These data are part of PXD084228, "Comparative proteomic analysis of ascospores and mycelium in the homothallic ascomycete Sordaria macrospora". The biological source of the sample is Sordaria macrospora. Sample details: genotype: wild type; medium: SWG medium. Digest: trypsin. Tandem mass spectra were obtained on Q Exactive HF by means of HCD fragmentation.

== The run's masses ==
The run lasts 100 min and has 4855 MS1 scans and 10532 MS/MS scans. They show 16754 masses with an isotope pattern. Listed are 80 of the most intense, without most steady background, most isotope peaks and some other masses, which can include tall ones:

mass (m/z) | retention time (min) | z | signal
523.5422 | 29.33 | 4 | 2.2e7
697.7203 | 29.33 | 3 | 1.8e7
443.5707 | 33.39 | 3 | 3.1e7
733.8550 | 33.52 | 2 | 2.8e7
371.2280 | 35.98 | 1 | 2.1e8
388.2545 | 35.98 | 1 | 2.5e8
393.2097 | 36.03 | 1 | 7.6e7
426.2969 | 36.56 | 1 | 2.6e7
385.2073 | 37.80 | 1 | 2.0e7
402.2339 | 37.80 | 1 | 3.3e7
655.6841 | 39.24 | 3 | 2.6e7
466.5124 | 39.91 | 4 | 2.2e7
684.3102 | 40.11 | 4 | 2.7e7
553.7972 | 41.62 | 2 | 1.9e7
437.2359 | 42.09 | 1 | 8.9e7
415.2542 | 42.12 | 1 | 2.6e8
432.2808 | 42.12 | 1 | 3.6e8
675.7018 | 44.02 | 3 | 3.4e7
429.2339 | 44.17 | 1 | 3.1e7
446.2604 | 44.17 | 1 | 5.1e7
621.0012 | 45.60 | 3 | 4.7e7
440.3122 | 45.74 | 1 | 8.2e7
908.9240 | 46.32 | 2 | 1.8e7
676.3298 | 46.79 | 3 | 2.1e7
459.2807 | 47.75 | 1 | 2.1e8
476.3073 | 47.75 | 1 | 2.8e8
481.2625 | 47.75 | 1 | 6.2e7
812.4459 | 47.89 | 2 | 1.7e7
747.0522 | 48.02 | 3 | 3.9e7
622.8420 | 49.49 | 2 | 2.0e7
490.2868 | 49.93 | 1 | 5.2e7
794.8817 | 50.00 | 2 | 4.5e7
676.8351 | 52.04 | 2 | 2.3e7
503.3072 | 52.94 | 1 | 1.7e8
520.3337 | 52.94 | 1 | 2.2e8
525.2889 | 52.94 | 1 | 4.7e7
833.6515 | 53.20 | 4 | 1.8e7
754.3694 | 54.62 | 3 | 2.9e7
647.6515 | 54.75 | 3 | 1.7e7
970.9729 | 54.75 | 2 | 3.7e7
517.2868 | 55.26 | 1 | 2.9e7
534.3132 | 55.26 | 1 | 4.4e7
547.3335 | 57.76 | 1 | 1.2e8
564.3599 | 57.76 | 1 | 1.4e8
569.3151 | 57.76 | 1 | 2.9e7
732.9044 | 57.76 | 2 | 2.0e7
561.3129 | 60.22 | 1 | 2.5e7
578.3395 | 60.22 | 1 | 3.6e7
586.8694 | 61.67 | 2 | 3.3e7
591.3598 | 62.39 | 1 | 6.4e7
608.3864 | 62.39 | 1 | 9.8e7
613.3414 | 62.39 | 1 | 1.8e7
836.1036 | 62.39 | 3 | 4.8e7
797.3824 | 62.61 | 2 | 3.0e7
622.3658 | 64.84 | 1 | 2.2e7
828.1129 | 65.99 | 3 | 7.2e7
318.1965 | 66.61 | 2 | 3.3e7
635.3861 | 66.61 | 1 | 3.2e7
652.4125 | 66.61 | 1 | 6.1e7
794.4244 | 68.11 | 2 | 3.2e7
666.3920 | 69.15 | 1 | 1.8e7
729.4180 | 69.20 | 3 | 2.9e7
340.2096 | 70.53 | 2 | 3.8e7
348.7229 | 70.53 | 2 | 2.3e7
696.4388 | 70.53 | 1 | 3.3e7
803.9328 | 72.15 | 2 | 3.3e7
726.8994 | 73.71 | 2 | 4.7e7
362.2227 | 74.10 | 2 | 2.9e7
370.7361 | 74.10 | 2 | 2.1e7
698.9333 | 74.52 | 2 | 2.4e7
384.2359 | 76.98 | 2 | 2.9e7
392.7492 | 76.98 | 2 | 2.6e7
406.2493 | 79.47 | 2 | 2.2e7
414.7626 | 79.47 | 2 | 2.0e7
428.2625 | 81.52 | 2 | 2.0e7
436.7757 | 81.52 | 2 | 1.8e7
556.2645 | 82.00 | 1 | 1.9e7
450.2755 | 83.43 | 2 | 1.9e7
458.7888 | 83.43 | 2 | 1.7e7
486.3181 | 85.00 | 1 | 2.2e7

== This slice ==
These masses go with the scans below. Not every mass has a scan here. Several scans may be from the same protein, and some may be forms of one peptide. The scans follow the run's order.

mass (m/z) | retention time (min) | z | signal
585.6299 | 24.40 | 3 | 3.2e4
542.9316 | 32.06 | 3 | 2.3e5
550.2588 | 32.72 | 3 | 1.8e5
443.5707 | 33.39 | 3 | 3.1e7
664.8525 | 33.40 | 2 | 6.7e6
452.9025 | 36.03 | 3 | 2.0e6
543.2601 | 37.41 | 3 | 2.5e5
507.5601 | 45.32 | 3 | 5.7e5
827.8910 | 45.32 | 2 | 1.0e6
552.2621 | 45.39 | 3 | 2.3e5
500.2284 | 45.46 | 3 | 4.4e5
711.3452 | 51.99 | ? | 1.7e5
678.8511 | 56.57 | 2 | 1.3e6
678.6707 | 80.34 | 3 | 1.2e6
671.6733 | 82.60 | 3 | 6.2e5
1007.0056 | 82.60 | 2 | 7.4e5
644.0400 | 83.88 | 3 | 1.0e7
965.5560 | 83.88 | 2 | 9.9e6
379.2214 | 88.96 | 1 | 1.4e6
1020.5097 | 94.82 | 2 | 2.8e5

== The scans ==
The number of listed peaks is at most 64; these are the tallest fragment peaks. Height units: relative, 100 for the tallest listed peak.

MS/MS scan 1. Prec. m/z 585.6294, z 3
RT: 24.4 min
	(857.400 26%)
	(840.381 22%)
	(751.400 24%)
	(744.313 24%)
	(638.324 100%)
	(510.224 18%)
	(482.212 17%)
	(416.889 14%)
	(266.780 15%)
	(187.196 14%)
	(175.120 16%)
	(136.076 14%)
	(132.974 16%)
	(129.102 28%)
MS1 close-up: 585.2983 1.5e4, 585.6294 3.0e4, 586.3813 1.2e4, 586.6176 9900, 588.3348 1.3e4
Top hit: KADNEGELFIGYDRK
Confidence in the match: 0.90
Peak annotations: y1-H2O 129.102, imm. Y 136.076, y5 638.324, b7 744.313, y6 751.400, b8-NH3 840.381, b8 857.400

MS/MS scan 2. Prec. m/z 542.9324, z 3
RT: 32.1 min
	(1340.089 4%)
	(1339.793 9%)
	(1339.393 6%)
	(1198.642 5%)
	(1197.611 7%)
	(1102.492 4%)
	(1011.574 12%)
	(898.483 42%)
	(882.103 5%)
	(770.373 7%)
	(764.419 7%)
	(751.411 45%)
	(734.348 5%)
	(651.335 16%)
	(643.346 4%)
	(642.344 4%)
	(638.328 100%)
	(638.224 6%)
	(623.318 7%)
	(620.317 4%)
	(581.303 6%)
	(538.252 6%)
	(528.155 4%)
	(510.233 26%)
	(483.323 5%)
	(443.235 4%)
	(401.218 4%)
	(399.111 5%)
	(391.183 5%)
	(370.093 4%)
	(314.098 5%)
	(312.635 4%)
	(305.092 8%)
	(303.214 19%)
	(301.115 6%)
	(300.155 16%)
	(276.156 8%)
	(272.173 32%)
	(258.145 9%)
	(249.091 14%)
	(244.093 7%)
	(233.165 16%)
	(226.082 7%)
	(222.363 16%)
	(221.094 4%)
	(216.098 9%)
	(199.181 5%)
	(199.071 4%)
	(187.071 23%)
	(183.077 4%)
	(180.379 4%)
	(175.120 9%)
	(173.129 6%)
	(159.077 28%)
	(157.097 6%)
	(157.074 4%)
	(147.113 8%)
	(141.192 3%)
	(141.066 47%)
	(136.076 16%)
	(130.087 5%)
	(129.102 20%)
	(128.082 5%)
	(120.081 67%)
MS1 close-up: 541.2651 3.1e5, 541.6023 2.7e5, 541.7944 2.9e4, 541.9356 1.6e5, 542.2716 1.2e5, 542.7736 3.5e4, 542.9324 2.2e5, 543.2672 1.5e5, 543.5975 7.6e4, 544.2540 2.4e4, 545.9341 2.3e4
Top hit: ADNEGELFIGYDRK
Confidence in the match: 0.99
Peak annotations: imm. F 120.081, y1-H2O 129.102, y1-NH3 130.087, imm. Y 136.076, y1 147.113, a2 159.077, b2 187.071, internal NE-CO 216.098, internal GY 221.094, internal NE-H2O 226.082, internal NE 244.093, internal GEL 300.155, b3 301.115, y2 303.214, y3-NH3 401.218, y4 581.303, y5-H2O 620.317, y5 638.328, y6 751.411, y7 898.483, y8 1011.574

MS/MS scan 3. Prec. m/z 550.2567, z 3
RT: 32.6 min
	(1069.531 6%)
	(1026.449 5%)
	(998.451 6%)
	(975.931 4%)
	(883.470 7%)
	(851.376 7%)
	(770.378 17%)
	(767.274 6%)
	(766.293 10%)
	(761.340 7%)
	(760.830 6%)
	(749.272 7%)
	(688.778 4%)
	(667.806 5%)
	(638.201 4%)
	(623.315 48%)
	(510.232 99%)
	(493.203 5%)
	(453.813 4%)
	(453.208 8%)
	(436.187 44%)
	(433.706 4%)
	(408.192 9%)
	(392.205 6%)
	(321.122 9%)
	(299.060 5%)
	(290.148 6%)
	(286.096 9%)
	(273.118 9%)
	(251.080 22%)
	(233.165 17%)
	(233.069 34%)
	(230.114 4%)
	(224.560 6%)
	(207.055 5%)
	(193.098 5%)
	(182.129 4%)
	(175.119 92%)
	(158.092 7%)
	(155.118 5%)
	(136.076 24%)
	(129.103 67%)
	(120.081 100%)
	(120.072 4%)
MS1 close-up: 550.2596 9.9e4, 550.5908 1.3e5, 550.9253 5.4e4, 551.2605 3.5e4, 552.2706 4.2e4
Top hit: KADNEGELFIGYDR + a sodium ion in place of a proton (+21.982 Da) (site open)
Confidence in the match: 0.90
Peak annotations: imm. F 120.081, imm. Y 136.076, y1-NH3 158.092, y1 175.119, b2-H2O 182.129, y2-NH3 273.118, y2 290.148, y3-NH3 436.187, y3 453.208, y4-NH3 493.203, y4 510.232, y5 623.315, y11++ 667.806, b7-NH3 749.272, y13++ 760.830, b7 766.293, y6 770.378, y7 883.470, a9 998.451, b9 1026.449, y9 1069.531

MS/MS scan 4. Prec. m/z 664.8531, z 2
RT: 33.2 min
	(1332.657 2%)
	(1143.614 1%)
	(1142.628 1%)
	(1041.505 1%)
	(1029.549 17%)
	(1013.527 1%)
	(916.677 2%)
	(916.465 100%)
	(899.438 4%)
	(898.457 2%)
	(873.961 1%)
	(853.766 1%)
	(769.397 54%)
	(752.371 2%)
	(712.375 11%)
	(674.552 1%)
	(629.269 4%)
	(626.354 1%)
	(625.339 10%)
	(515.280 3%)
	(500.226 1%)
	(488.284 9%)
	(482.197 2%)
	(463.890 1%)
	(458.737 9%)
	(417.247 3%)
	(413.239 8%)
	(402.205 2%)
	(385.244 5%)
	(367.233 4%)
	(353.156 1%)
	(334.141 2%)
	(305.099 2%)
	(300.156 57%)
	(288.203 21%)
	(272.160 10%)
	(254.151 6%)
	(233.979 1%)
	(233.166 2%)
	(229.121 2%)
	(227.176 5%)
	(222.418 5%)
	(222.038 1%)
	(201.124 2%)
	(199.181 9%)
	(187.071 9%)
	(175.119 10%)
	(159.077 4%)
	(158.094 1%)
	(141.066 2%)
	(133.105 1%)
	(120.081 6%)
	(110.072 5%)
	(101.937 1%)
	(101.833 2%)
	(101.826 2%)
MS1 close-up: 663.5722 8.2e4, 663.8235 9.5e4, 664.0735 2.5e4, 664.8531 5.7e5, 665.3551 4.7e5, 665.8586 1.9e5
Top hit: ADLIFGSHAELR
Confidence in the match: 0.99
Peak annotations: imm. H 110.072, imm. F 120.081, y1-NH3 158.094, a2 159.077, y1 175.119, b2 187.071, internal LI-CO 199.181, internal LI 227.176, a3 272.160, y2 288.203, b3 300.156, internal GSHA 353.156, a4 385.244, b4 413.239, y3 417.247, y8++ 458.737, y4 488.284, y9++ 515.280, y5 625.339, y6 712.375, y7-NH3 752.371, y7 769.397, y8-H2O 898.457, y8-NH3 899.438, y8 916.465, y9 1029.549, b10 1041.505, y10 1142.628

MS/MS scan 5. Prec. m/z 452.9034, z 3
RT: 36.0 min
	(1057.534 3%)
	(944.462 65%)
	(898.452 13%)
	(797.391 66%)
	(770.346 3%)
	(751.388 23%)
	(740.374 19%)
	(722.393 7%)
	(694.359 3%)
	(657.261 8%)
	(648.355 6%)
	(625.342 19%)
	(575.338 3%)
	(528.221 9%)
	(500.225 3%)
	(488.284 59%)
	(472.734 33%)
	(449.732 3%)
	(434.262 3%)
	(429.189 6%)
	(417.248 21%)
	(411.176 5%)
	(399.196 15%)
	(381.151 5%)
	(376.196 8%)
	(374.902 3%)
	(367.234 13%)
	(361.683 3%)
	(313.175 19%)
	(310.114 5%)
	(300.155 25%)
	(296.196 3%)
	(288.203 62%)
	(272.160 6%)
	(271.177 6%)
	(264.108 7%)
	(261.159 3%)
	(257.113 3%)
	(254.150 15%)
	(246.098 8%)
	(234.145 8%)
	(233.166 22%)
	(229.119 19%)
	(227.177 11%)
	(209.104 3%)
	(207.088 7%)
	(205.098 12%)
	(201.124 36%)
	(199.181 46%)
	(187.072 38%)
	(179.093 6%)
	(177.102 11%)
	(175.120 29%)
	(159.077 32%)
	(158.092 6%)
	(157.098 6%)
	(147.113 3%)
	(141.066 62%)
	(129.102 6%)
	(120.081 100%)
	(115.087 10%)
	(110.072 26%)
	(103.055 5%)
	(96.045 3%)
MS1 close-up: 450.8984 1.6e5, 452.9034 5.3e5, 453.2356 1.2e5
Against scan 4, this peptide measures about 28.00 Da heavier. Shared peaks include scan 4's b2, b3, y1, y2, y3, y4 and y5. Shifted by that mass, divided by the ion's charge: scan 4's y6 to 740.374, y7 to 797.391, y8 to 944.462, y8++ to 472.734.
Top hit: ADLIFGS[+27.9949]HAELR
Confidence in the match: 0.90
Peak annotations: imm. H 110.072, imm. F 120.081, y1-NH3 158.092, a2 159.077, y1 175.120, internal FG-CO 177.102, b2 187.072, internal LI-CO 199.181, internal DL-CO 201.124, internal FG 205.098, internal HA 209.104, internal LI 227.177, internal DL 229.119, internal IF-CO 233.166, internal IF 261.159, y2-NH3 271.177, a3 272.160, y2 288.203, b3 300.155, internal GS[+27.9949]H 310.114, y5++ 313.175, y6-H2O++ 361.683, internal GS[+27.9949]HA 381.151, y7++ 399.196, y3 417.248, y8++ 472.734, y4 488.284, y5 625.342, y6 740.374, y7 797.391, y8 944.462

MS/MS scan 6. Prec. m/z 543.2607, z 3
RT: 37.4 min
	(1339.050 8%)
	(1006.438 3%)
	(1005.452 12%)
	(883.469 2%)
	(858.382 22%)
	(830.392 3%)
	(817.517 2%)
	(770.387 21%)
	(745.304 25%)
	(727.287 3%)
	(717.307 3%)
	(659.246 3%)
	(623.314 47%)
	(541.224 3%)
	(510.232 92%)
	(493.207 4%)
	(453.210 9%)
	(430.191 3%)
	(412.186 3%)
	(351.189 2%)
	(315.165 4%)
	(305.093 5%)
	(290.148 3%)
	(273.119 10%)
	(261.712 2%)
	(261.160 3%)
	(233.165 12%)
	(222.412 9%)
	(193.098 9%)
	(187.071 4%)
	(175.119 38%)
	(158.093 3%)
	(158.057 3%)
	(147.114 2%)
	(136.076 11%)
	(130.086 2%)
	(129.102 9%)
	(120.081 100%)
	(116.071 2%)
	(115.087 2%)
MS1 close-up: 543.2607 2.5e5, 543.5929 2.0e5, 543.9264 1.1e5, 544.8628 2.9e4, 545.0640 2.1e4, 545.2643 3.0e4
Compared with scan 3, this peptide measures about 20.99 Da lighter. Recurring here: scan 3's y1, y2, y3, y4, y5, y6 and y7. Moved by the same mass: scan 3's b7 to 745.304, b9 to 1005.452.
Top hit: KADN[+0.9840]EGELFIGYDR
Confidence in the match: 0.98
Peak annotations: imm. F 120.081, imm. Y 136.076, y1-NH3 158.093, y1 175.119, internal AD 187.071, internal LF-CO 233.165, internal LF 261.160, y2-NH3 273.119, y2 290.148, b3 315.165, b4-H2O 412.186, b4 430.191, y3 453.210, y4-NH3 493.207, y4 510.232, b5-H2O 541.224, y5 623.314, a7 717.307, b7-H2O 727.287, b7 745.304, y6 770.387, a8 830.392, b8 858.382, y7 883.469, b9 1005.452

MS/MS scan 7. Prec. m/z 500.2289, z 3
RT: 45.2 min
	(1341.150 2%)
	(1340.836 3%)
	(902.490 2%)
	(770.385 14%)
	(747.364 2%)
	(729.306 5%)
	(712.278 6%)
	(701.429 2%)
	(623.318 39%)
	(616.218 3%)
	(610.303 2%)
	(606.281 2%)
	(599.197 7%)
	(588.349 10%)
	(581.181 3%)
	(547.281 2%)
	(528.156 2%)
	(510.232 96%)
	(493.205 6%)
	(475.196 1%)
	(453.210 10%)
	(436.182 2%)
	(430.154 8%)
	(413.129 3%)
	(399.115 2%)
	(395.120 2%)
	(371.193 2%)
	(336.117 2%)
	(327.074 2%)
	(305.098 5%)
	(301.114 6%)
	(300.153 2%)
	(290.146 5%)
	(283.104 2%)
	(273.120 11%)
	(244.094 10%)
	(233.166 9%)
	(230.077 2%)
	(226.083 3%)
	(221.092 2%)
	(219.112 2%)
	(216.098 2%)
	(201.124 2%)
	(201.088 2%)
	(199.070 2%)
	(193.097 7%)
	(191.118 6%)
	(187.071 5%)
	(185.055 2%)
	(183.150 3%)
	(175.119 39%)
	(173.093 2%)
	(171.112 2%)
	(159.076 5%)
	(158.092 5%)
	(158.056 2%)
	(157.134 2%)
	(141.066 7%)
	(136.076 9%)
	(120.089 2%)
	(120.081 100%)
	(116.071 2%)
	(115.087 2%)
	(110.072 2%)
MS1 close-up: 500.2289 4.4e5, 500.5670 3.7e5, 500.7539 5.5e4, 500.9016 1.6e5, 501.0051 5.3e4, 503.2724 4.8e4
Compared with scan 2, this peptide measures about 128.11 Da lighter. Shared peaks include that scan's b2 and b3. Shifted by that mass: scan 2's y7 to 770.385 (y6 here).
Top hit: ADNEGELFIGYDR
Confidence in the match: 0.90
Peak annotations: imm. F 120.081, imm. Y 136.076, y1-NH3 158.092, a2 159.076, internal IG 171.112, y1 175.119, b2 187.071, internal GY-CO 193.097, internal NE-CO 216.098, internal GY 221.092, internal NE-H2O 226.083, internal DN 230.077, internal NE 244.094, a3 273.120, b3-H2O 283.104, y2 290.146, internal GEL 300.153, b3 301.114, internal GYD 336.117, b4-NH3 413.129, b4 430.154, y3-NH3 436.182, y3 453.210, y4-NH3 493.205, y4 510.232, b6-NH3 599.197, b6 616.218, y5 623.318, b7-NH3 712.278, b7 729.306, y6 770.385

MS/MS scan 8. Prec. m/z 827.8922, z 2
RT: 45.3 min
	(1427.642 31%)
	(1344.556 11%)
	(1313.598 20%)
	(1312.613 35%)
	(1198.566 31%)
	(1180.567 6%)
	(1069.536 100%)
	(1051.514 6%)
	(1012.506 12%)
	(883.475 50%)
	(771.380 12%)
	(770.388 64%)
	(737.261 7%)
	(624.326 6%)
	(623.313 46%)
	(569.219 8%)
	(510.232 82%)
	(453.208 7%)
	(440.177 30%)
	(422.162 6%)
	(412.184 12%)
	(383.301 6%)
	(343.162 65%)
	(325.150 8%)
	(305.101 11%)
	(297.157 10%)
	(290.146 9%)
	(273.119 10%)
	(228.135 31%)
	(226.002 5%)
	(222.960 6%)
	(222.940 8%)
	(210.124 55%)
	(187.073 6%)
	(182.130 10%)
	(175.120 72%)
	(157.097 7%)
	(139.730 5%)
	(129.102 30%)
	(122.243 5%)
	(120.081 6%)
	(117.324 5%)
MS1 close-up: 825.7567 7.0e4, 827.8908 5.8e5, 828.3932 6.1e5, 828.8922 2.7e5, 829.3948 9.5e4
Compared with scan 3, this peptide measures about 6.02 Da heavier. The peaks in common include that scan's y1, y2, y3, y4, y5, y6, y7 and y9.
Top hit: [+27.9949]-KADNEGELFIGYDR
Confidence in the match: 0.90
Peak annotations: imm. F 120.081, a1 129.102, b1 157.097, y1 175.120, internal AD 187.073, b2-H2O 210.124, b2 228.135, y2-NH3 273.119, y2 290.146, b3-H2O 325.150, b3 343.162, b4-NH3 440.177, y3 453.208, y4 510.232, b5-NH3 569.219, y5 623.313, y6 770.388, y7 883.475, y8 1012.506, y9-H2O 1051.514, y9 1069.536, y10-H2O 1180.567, y10 1198.566, y11 1312.613, y12 1427.642

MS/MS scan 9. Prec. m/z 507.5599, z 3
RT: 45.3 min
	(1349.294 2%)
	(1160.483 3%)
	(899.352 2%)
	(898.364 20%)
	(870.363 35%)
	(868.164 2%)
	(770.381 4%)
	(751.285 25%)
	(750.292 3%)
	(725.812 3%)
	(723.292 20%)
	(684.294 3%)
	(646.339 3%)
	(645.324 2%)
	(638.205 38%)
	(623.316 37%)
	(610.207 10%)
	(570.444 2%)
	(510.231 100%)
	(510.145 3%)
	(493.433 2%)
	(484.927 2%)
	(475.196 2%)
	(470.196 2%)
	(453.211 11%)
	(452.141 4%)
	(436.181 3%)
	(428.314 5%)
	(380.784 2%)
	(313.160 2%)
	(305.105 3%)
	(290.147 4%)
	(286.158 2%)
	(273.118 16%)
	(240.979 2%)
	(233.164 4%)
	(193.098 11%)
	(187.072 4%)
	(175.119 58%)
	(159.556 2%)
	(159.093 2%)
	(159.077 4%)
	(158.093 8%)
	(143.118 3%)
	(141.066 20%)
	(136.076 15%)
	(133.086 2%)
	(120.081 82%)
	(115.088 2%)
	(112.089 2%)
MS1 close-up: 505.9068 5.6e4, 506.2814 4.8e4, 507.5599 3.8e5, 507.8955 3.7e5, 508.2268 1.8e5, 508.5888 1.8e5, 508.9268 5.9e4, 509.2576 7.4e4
Against scan 7, this peptide measures about 21.99 Da heavier. Recurring here: scan 7's b2, y1, y2, y3, y4, y5 and y6. Shifted by that mass: that scan's b4 to 452.141, b6 to 638.205, b7 to 751.285.
Top hit: ADNEGELFIGYDR and a sodium ion in place of a proton (+21.982 Da), position not fixed by the fragments
Confidence in the match: 0.90
Peak annotations: imm. R-NH3 112.089, imm. F 120.081, imm. Y 136.076, y1-NH3 158.093, a2 159.077, y1 175.119, b2 187.072, a3 273.118, y2 290.147, y3-NH3 436.181, b4 452.141, y3 453.211, y4 510.231, a6 610.207, y5 623.316, b6 638.205, a7 723.292, b7 751.285, y6 770.381, a8 870.363, b8 898.364

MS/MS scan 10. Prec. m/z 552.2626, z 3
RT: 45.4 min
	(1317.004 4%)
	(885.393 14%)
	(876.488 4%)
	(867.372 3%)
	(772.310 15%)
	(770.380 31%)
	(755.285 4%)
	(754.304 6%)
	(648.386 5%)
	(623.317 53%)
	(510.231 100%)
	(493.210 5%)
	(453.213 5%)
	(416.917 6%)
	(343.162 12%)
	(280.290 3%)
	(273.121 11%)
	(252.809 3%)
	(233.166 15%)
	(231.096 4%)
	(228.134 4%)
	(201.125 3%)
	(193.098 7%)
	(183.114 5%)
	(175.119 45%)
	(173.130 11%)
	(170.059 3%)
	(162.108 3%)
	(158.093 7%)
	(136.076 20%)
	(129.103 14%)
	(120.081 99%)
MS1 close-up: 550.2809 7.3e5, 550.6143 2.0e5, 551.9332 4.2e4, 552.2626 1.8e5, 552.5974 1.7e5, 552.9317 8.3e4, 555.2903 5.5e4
The same neutral mass as scan 8, in a different charge state and at about the same time. Shared peaks include scan 8's b2, b3, y1, y3, y4, y5 and y6.
Top hit: [+27.9949]-KADNEGELFIGYDR
Confidence in the match: 0.65
Peak annotations: imm. F 120.081, a1 129.103, imm. Y 136.076, y1-NH3 158.093, y1 175.119, b2 228.134, y2-NH3 273.121, b3 343.162, y3 453.213, y4-NH3 493.210, y4 510.231, y5 623.317, b7-H2O 754.304, b7-NH3 755.285, y6 770.380, b7 772.310, b8 885.393

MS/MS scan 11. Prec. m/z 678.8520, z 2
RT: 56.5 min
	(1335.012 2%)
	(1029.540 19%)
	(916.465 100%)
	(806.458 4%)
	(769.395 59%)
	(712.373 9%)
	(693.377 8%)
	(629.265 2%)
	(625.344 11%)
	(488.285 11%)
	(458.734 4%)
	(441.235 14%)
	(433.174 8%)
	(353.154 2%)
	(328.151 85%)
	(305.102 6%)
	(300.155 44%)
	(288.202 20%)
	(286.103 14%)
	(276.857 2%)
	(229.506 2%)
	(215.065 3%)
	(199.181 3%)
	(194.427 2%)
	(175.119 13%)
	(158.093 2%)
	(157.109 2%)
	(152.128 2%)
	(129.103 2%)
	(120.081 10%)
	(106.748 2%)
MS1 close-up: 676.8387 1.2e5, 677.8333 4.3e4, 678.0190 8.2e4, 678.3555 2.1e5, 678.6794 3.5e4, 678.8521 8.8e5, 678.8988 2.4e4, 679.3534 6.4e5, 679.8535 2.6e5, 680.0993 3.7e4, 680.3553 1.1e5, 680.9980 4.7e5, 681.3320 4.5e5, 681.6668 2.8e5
The same neutral mass as scan 5, in a different charge state, but 21 min later. A modification may sit on another residue here, which would move the fragments between the two sites. Shared peaks include scan 5's y1, y2, y4 and y5.
Top hit: [+27.9949]-ADLIFGSHAELR
Confidence in the match: 0.90
Peak annotations: imm. F 120.081, y1-H2O 157.109, y1-NH3 158.093, y1 175.119, b2 215.065, y2 288.202, a3 300.155, b3 328.151, internal GSHA 353.154, b4 441.235, y8++ 458.734, y4 488.285, y5 625.344, y6 712.373, y7 769.395, y8 916.465, y9 1029.540

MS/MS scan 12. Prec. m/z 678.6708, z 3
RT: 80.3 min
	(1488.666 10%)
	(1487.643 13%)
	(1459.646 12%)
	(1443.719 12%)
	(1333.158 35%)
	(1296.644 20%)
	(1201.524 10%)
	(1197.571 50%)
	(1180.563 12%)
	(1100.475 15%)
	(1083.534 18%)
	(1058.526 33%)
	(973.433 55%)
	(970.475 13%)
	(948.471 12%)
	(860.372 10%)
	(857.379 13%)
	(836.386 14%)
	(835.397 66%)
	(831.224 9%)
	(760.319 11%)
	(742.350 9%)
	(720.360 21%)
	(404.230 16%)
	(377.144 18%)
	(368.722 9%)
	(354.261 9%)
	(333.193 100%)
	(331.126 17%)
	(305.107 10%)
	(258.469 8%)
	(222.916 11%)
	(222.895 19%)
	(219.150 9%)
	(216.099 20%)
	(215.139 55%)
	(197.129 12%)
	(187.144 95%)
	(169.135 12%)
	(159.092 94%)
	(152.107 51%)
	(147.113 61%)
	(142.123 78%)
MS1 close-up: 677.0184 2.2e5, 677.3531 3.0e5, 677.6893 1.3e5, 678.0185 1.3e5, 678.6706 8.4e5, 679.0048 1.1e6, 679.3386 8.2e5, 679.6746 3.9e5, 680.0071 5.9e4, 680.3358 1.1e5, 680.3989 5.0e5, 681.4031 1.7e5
Top hit: LTNDFFVNLLDTNTAWK with a sodium ion in place of a proton (+21.982 Da); the site is not settled
Confidence in the match: 0.90
Peak annotations: y1 147.113, imm. W 159.092, a2 187.144, b2-H2O 197.129, b2 215.139, internal TN 216.099, internal TND 331.126, y2 333.193, internal NDF 377.144, y3 404.230, y6 720.360, y7 857.379, y8 970.475, y9 1083.534, y10-NH3 1180.563, y10 1197.571, y11 1296.644, y12 1443.719

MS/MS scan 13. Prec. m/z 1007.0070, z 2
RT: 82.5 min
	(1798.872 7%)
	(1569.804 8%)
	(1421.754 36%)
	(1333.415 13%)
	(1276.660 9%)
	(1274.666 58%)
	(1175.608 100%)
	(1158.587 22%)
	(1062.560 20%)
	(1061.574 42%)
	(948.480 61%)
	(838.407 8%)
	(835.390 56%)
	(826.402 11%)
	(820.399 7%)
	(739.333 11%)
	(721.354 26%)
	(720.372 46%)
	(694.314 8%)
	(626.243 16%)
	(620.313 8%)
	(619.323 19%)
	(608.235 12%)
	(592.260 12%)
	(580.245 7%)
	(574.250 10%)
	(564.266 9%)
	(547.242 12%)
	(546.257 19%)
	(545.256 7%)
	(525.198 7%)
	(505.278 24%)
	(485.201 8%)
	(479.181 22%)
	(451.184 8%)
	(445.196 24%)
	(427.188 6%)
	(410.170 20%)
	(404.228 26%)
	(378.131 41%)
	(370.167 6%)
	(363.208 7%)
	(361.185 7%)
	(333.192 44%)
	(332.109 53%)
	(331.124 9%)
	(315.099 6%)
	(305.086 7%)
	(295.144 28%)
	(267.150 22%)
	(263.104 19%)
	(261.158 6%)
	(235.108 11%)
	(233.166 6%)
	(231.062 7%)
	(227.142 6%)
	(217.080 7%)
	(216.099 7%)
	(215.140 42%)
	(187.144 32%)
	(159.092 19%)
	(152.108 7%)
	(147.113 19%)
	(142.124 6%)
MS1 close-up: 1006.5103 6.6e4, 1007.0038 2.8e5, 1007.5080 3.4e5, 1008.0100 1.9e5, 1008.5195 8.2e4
Against scan 12, this peptide measures about 20.99 Da lighter. Shared peaks include scan 12's b2, y1, y2, y3 and y6.
Top hit: LTN[+0.9840]DFFVNLLDTNTAWK
Confidence in the match: 0.98
Peak annotations: y1 147.113, imm. W 159.092, a2 187.144, b2 215.140, internal TN 216.099, internal TN[+0.9840] 217.080, internal N[+0.9840]D 231.062, internal DF-CO 235.108, internal DF 263.104, internal FF-CO 267.150, internal FF 295.144, internal DTN 331.124, internal TN[+0.9840]D 332.109, y2 333.192, internal FVN 361.185, internal N[+0.9840]DF 378.131, y3 404.228, internal DFF 410.170, b4-H2O 427.188, b4 445.196, internal TN[+0.9840]DF 479.181, y4 505.278, internal N[+0.9840]DFF 525.198, a5 564.266, b5-H2O 574.250, b5 592.260, y5 619.323, y6 720.372, b6 739.333, b7-H2O 820.399, y7 835.390, b7 838.407, y8 948.480, y9 1061.574, y10-NH3 1158.587, y10 1175.608, y11 1274.666, y12 1421.754, y15 1798.872

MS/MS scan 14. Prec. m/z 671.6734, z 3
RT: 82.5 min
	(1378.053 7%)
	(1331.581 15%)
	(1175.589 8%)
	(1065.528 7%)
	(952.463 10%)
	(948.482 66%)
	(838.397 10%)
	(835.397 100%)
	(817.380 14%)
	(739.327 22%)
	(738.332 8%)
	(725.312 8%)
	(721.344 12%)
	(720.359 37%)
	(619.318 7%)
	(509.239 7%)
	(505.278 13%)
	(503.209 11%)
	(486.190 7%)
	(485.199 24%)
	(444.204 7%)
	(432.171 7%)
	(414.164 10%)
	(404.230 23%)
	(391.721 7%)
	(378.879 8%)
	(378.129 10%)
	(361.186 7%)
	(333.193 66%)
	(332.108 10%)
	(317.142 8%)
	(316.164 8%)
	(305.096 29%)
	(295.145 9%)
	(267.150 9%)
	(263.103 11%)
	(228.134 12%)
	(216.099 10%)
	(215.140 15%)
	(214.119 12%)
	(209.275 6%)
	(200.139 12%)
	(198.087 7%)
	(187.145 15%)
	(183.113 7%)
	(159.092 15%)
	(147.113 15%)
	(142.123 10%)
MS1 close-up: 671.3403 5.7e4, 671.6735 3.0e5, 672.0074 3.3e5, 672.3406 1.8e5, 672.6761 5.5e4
Same neutral mass as scan 13, at another charge and at about the same time. The peaks in common include scan 13's y1, y2, y3, y4, y5, y6, y7 and y8.
Top hit: LTN[+0.9840]DFFVNLLDTNTAWK
Confidence in the match: 0.80
Peak annotations: y1 147.113, imm. W 159.092, a2 187.145, internal TN-H2O 198.087, internal NL-CO 200.139, internal VN 214.119, b2 215.140, internal TN 216.099, internal NL 228.134, internal DF 263.103, internal FF-CO 267.150, internal FF 295.145, y2-NH3 316.164, internal TN[+0.9840]D 332.108, y2 333.193, internal FVN 361.186, internal N[+0.9840]DF 378.129, y3 404.230, internal DTNT 432.171, y4 505.278, internal DFFV 509.239, y5 619.318, y6 720.359, b6 739.327, y7-H2O 817.380, y7 835.397, b7 838.397, y8 948.482, b9 1065.528

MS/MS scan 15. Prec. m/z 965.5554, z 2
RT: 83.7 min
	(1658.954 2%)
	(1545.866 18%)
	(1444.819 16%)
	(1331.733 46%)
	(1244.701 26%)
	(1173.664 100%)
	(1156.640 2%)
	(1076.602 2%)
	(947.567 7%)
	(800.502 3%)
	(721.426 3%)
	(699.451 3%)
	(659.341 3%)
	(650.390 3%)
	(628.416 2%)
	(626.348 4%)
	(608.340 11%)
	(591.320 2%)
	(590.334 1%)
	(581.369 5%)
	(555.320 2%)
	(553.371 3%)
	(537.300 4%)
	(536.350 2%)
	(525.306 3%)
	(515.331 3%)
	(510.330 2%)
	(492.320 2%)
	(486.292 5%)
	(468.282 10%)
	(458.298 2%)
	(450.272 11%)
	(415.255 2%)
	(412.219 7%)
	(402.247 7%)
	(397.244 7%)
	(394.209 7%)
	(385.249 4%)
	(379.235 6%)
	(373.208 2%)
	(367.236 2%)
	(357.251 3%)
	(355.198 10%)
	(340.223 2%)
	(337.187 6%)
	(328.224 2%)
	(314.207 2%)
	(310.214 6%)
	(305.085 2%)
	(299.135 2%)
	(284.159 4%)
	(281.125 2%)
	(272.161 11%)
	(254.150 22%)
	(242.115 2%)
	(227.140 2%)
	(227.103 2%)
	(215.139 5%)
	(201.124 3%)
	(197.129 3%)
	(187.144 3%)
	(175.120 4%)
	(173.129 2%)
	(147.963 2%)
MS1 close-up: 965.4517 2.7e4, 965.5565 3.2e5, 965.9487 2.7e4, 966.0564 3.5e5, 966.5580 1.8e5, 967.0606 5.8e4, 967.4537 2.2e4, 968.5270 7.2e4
Top hit: ASLLTLSAPEFTALIGGLR
Confidence in the match: 0.99
Peak annotations: internal SL-CO 173.129, y1 175.120, internal LT-CO 187.144, internal LT-H2O 197.129, internal SL 201.124, internal LT 215.139, internal PE 227.103, b3-H2O 254.150, b3 272.161, internal LLT-H2O 310.214, internal SLL 314.207, internal LLT 328.224, a4 357.251, b4-H2O 367.236, internal TLSA 373.208, b4 385.249, y4 402.247, internal SLLT 415.255, a5 458.298, b5-H2O 468.282, b5 486.292, y5 515.331, b6-H2O 581.369, y6 628.416, internal PEFTAL 659.341, y7 699.451, y8 800.502, y9 947.567, y10 1076.602, y11-NH3 1156.640, y11 1173.664, y12 1244.701, y13 1331.733, y14 1444.819, y15 1545.866, y16 1658.954

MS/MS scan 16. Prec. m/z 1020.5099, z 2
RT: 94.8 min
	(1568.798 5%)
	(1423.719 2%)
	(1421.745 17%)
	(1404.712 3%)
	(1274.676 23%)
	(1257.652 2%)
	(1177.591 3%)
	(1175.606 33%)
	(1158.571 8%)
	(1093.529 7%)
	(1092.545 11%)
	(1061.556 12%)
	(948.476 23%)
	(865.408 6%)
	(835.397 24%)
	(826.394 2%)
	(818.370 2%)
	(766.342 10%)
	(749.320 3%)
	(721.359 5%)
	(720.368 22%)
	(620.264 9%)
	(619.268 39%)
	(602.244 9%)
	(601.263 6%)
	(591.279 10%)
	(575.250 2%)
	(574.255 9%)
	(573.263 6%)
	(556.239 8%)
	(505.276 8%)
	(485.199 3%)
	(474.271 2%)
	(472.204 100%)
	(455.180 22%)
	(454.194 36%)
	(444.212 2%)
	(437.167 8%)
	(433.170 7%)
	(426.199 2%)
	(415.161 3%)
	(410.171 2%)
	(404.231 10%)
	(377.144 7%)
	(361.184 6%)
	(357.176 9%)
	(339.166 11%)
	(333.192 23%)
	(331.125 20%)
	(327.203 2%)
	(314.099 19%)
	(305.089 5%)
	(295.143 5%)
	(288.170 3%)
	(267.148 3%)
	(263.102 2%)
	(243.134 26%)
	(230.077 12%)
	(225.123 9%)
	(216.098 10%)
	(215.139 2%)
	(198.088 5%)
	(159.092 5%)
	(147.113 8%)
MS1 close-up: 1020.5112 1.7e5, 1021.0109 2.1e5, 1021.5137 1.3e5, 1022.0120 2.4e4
Compared with scan 12, the neutral mass is about 6.01 Da heavier. Recurring here: that scan's y1, y2, y3 and y6.
Top hit: [+27.9949]-LTNDFFVNLLDTNTAWK
Confidence in the match: 0.75
Lower-ranked matches: LT[+27.9949]NDFFVNLLDTNTAWK [0.10]
Localization is not certain.
Peak annotations (top candidate): y1 147.113, imm. W 159.092, internal TN-H2O 198.088, a2 215.139, internal TN 216.098, b2-H2O 225.123, internal ND 230.077, b2 243.134, internal DF 263.102, internal FF-CO 267.148, internal FF 295.143, internal VNL 327.203, internal TND 331.125, y2 333.192, b3-H2O 339.166, b3 357.176, internal FVN 361.184, internal NDF 377.144, y3 404.231, internal DFF 410.171, a4 444.212, b4-H2O 454.194, b4-NH3 455.180, b4 472.204, internal FVNL 474.271, y4 505.276, a5 591.279, b5-H2O 601.263, b5-NH3 602.244, b5 619.268, y6 720.368, b6-NH3 749.320, b6 766.342, y7-NH3 818.370, y7 835.397, b7 865.408, y8 948.476, y9 1061.556, b9 1092.545, y10-NH3 1158.571, y10 1175.606, y11-NH3 1257.652, y11 1274.676, y12-NH3 1404.712, y12 1421.745, y13 1568.798

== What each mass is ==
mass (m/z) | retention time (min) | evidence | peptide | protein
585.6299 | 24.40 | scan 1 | KADNEGELFIGYDRK | katG
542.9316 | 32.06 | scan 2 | ADNEGELFIGYDRK | katG
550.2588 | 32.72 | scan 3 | KADNEGELFIGYDR with a sodium ion in place of a proton (+21.982 Da); the site is not settled | katG
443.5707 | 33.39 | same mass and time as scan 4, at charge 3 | ADLIFGSHAELR | katG
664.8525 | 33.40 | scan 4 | ADLIFGSHAELR | katG
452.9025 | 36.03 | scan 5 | ADLIFGS[+27.9949]HAELR | katG
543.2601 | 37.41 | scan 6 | KADN[+0.9840]EGELFIGYDR | katG
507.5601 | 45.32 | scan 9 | ADNEGELFIGYDR plus a sodium ion in place of a proton (+21.982 Da), site not determined | katG
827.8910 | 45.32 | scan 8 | [+27.9949]-KADNEGELFIGYDR | katG
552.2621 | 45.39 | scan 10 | [+27.9949]-KADNEGELFIGYDR (uncertain) | katG, if the peptide is right
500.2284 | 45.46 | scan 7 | ADNEGELFIGYDR | katG
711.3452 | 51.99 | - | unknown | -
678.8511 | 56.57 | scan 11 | [+27.9949]-ADLIFGSHAELR | katG
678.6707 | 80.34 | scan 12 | LTNDFFVNLLDTNTAWK, carrying a sodium ion in place of a proton (+21.982 Da) at an undetermined site | katG
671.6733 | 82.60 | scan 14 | LTN[+0.9840]DFFVNLLDTNTAWK (uncertain) | katG, if the peptide is right
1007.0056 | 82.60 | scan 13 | LTN[+0.9840]DFFVNLLDTNTAWK | katG
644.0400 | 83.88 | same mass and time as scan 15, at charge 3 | ASLLTLSAPEFTALIGGLR | katG
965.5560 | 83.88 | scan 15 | ASLLTLSAPEFTALIGGLR | katG
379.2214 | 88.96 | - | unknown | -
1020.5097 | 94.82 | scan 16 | [+27.9949]-LTNDFFVNLLDTNTAWK (site uncertain) | katG

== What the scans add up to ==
- Scans 1, 2, 3, 4, 5, 6, 7, 8, 9, 11, 12, 13, 15 and 16: 7 peptides of Catalase-peroxidase (katG, A0A8S8ZXI8). These scans cover residues 578-596, 617-648 and 659-670 of its 716 residues. Scans 10 and 14 may belong here too.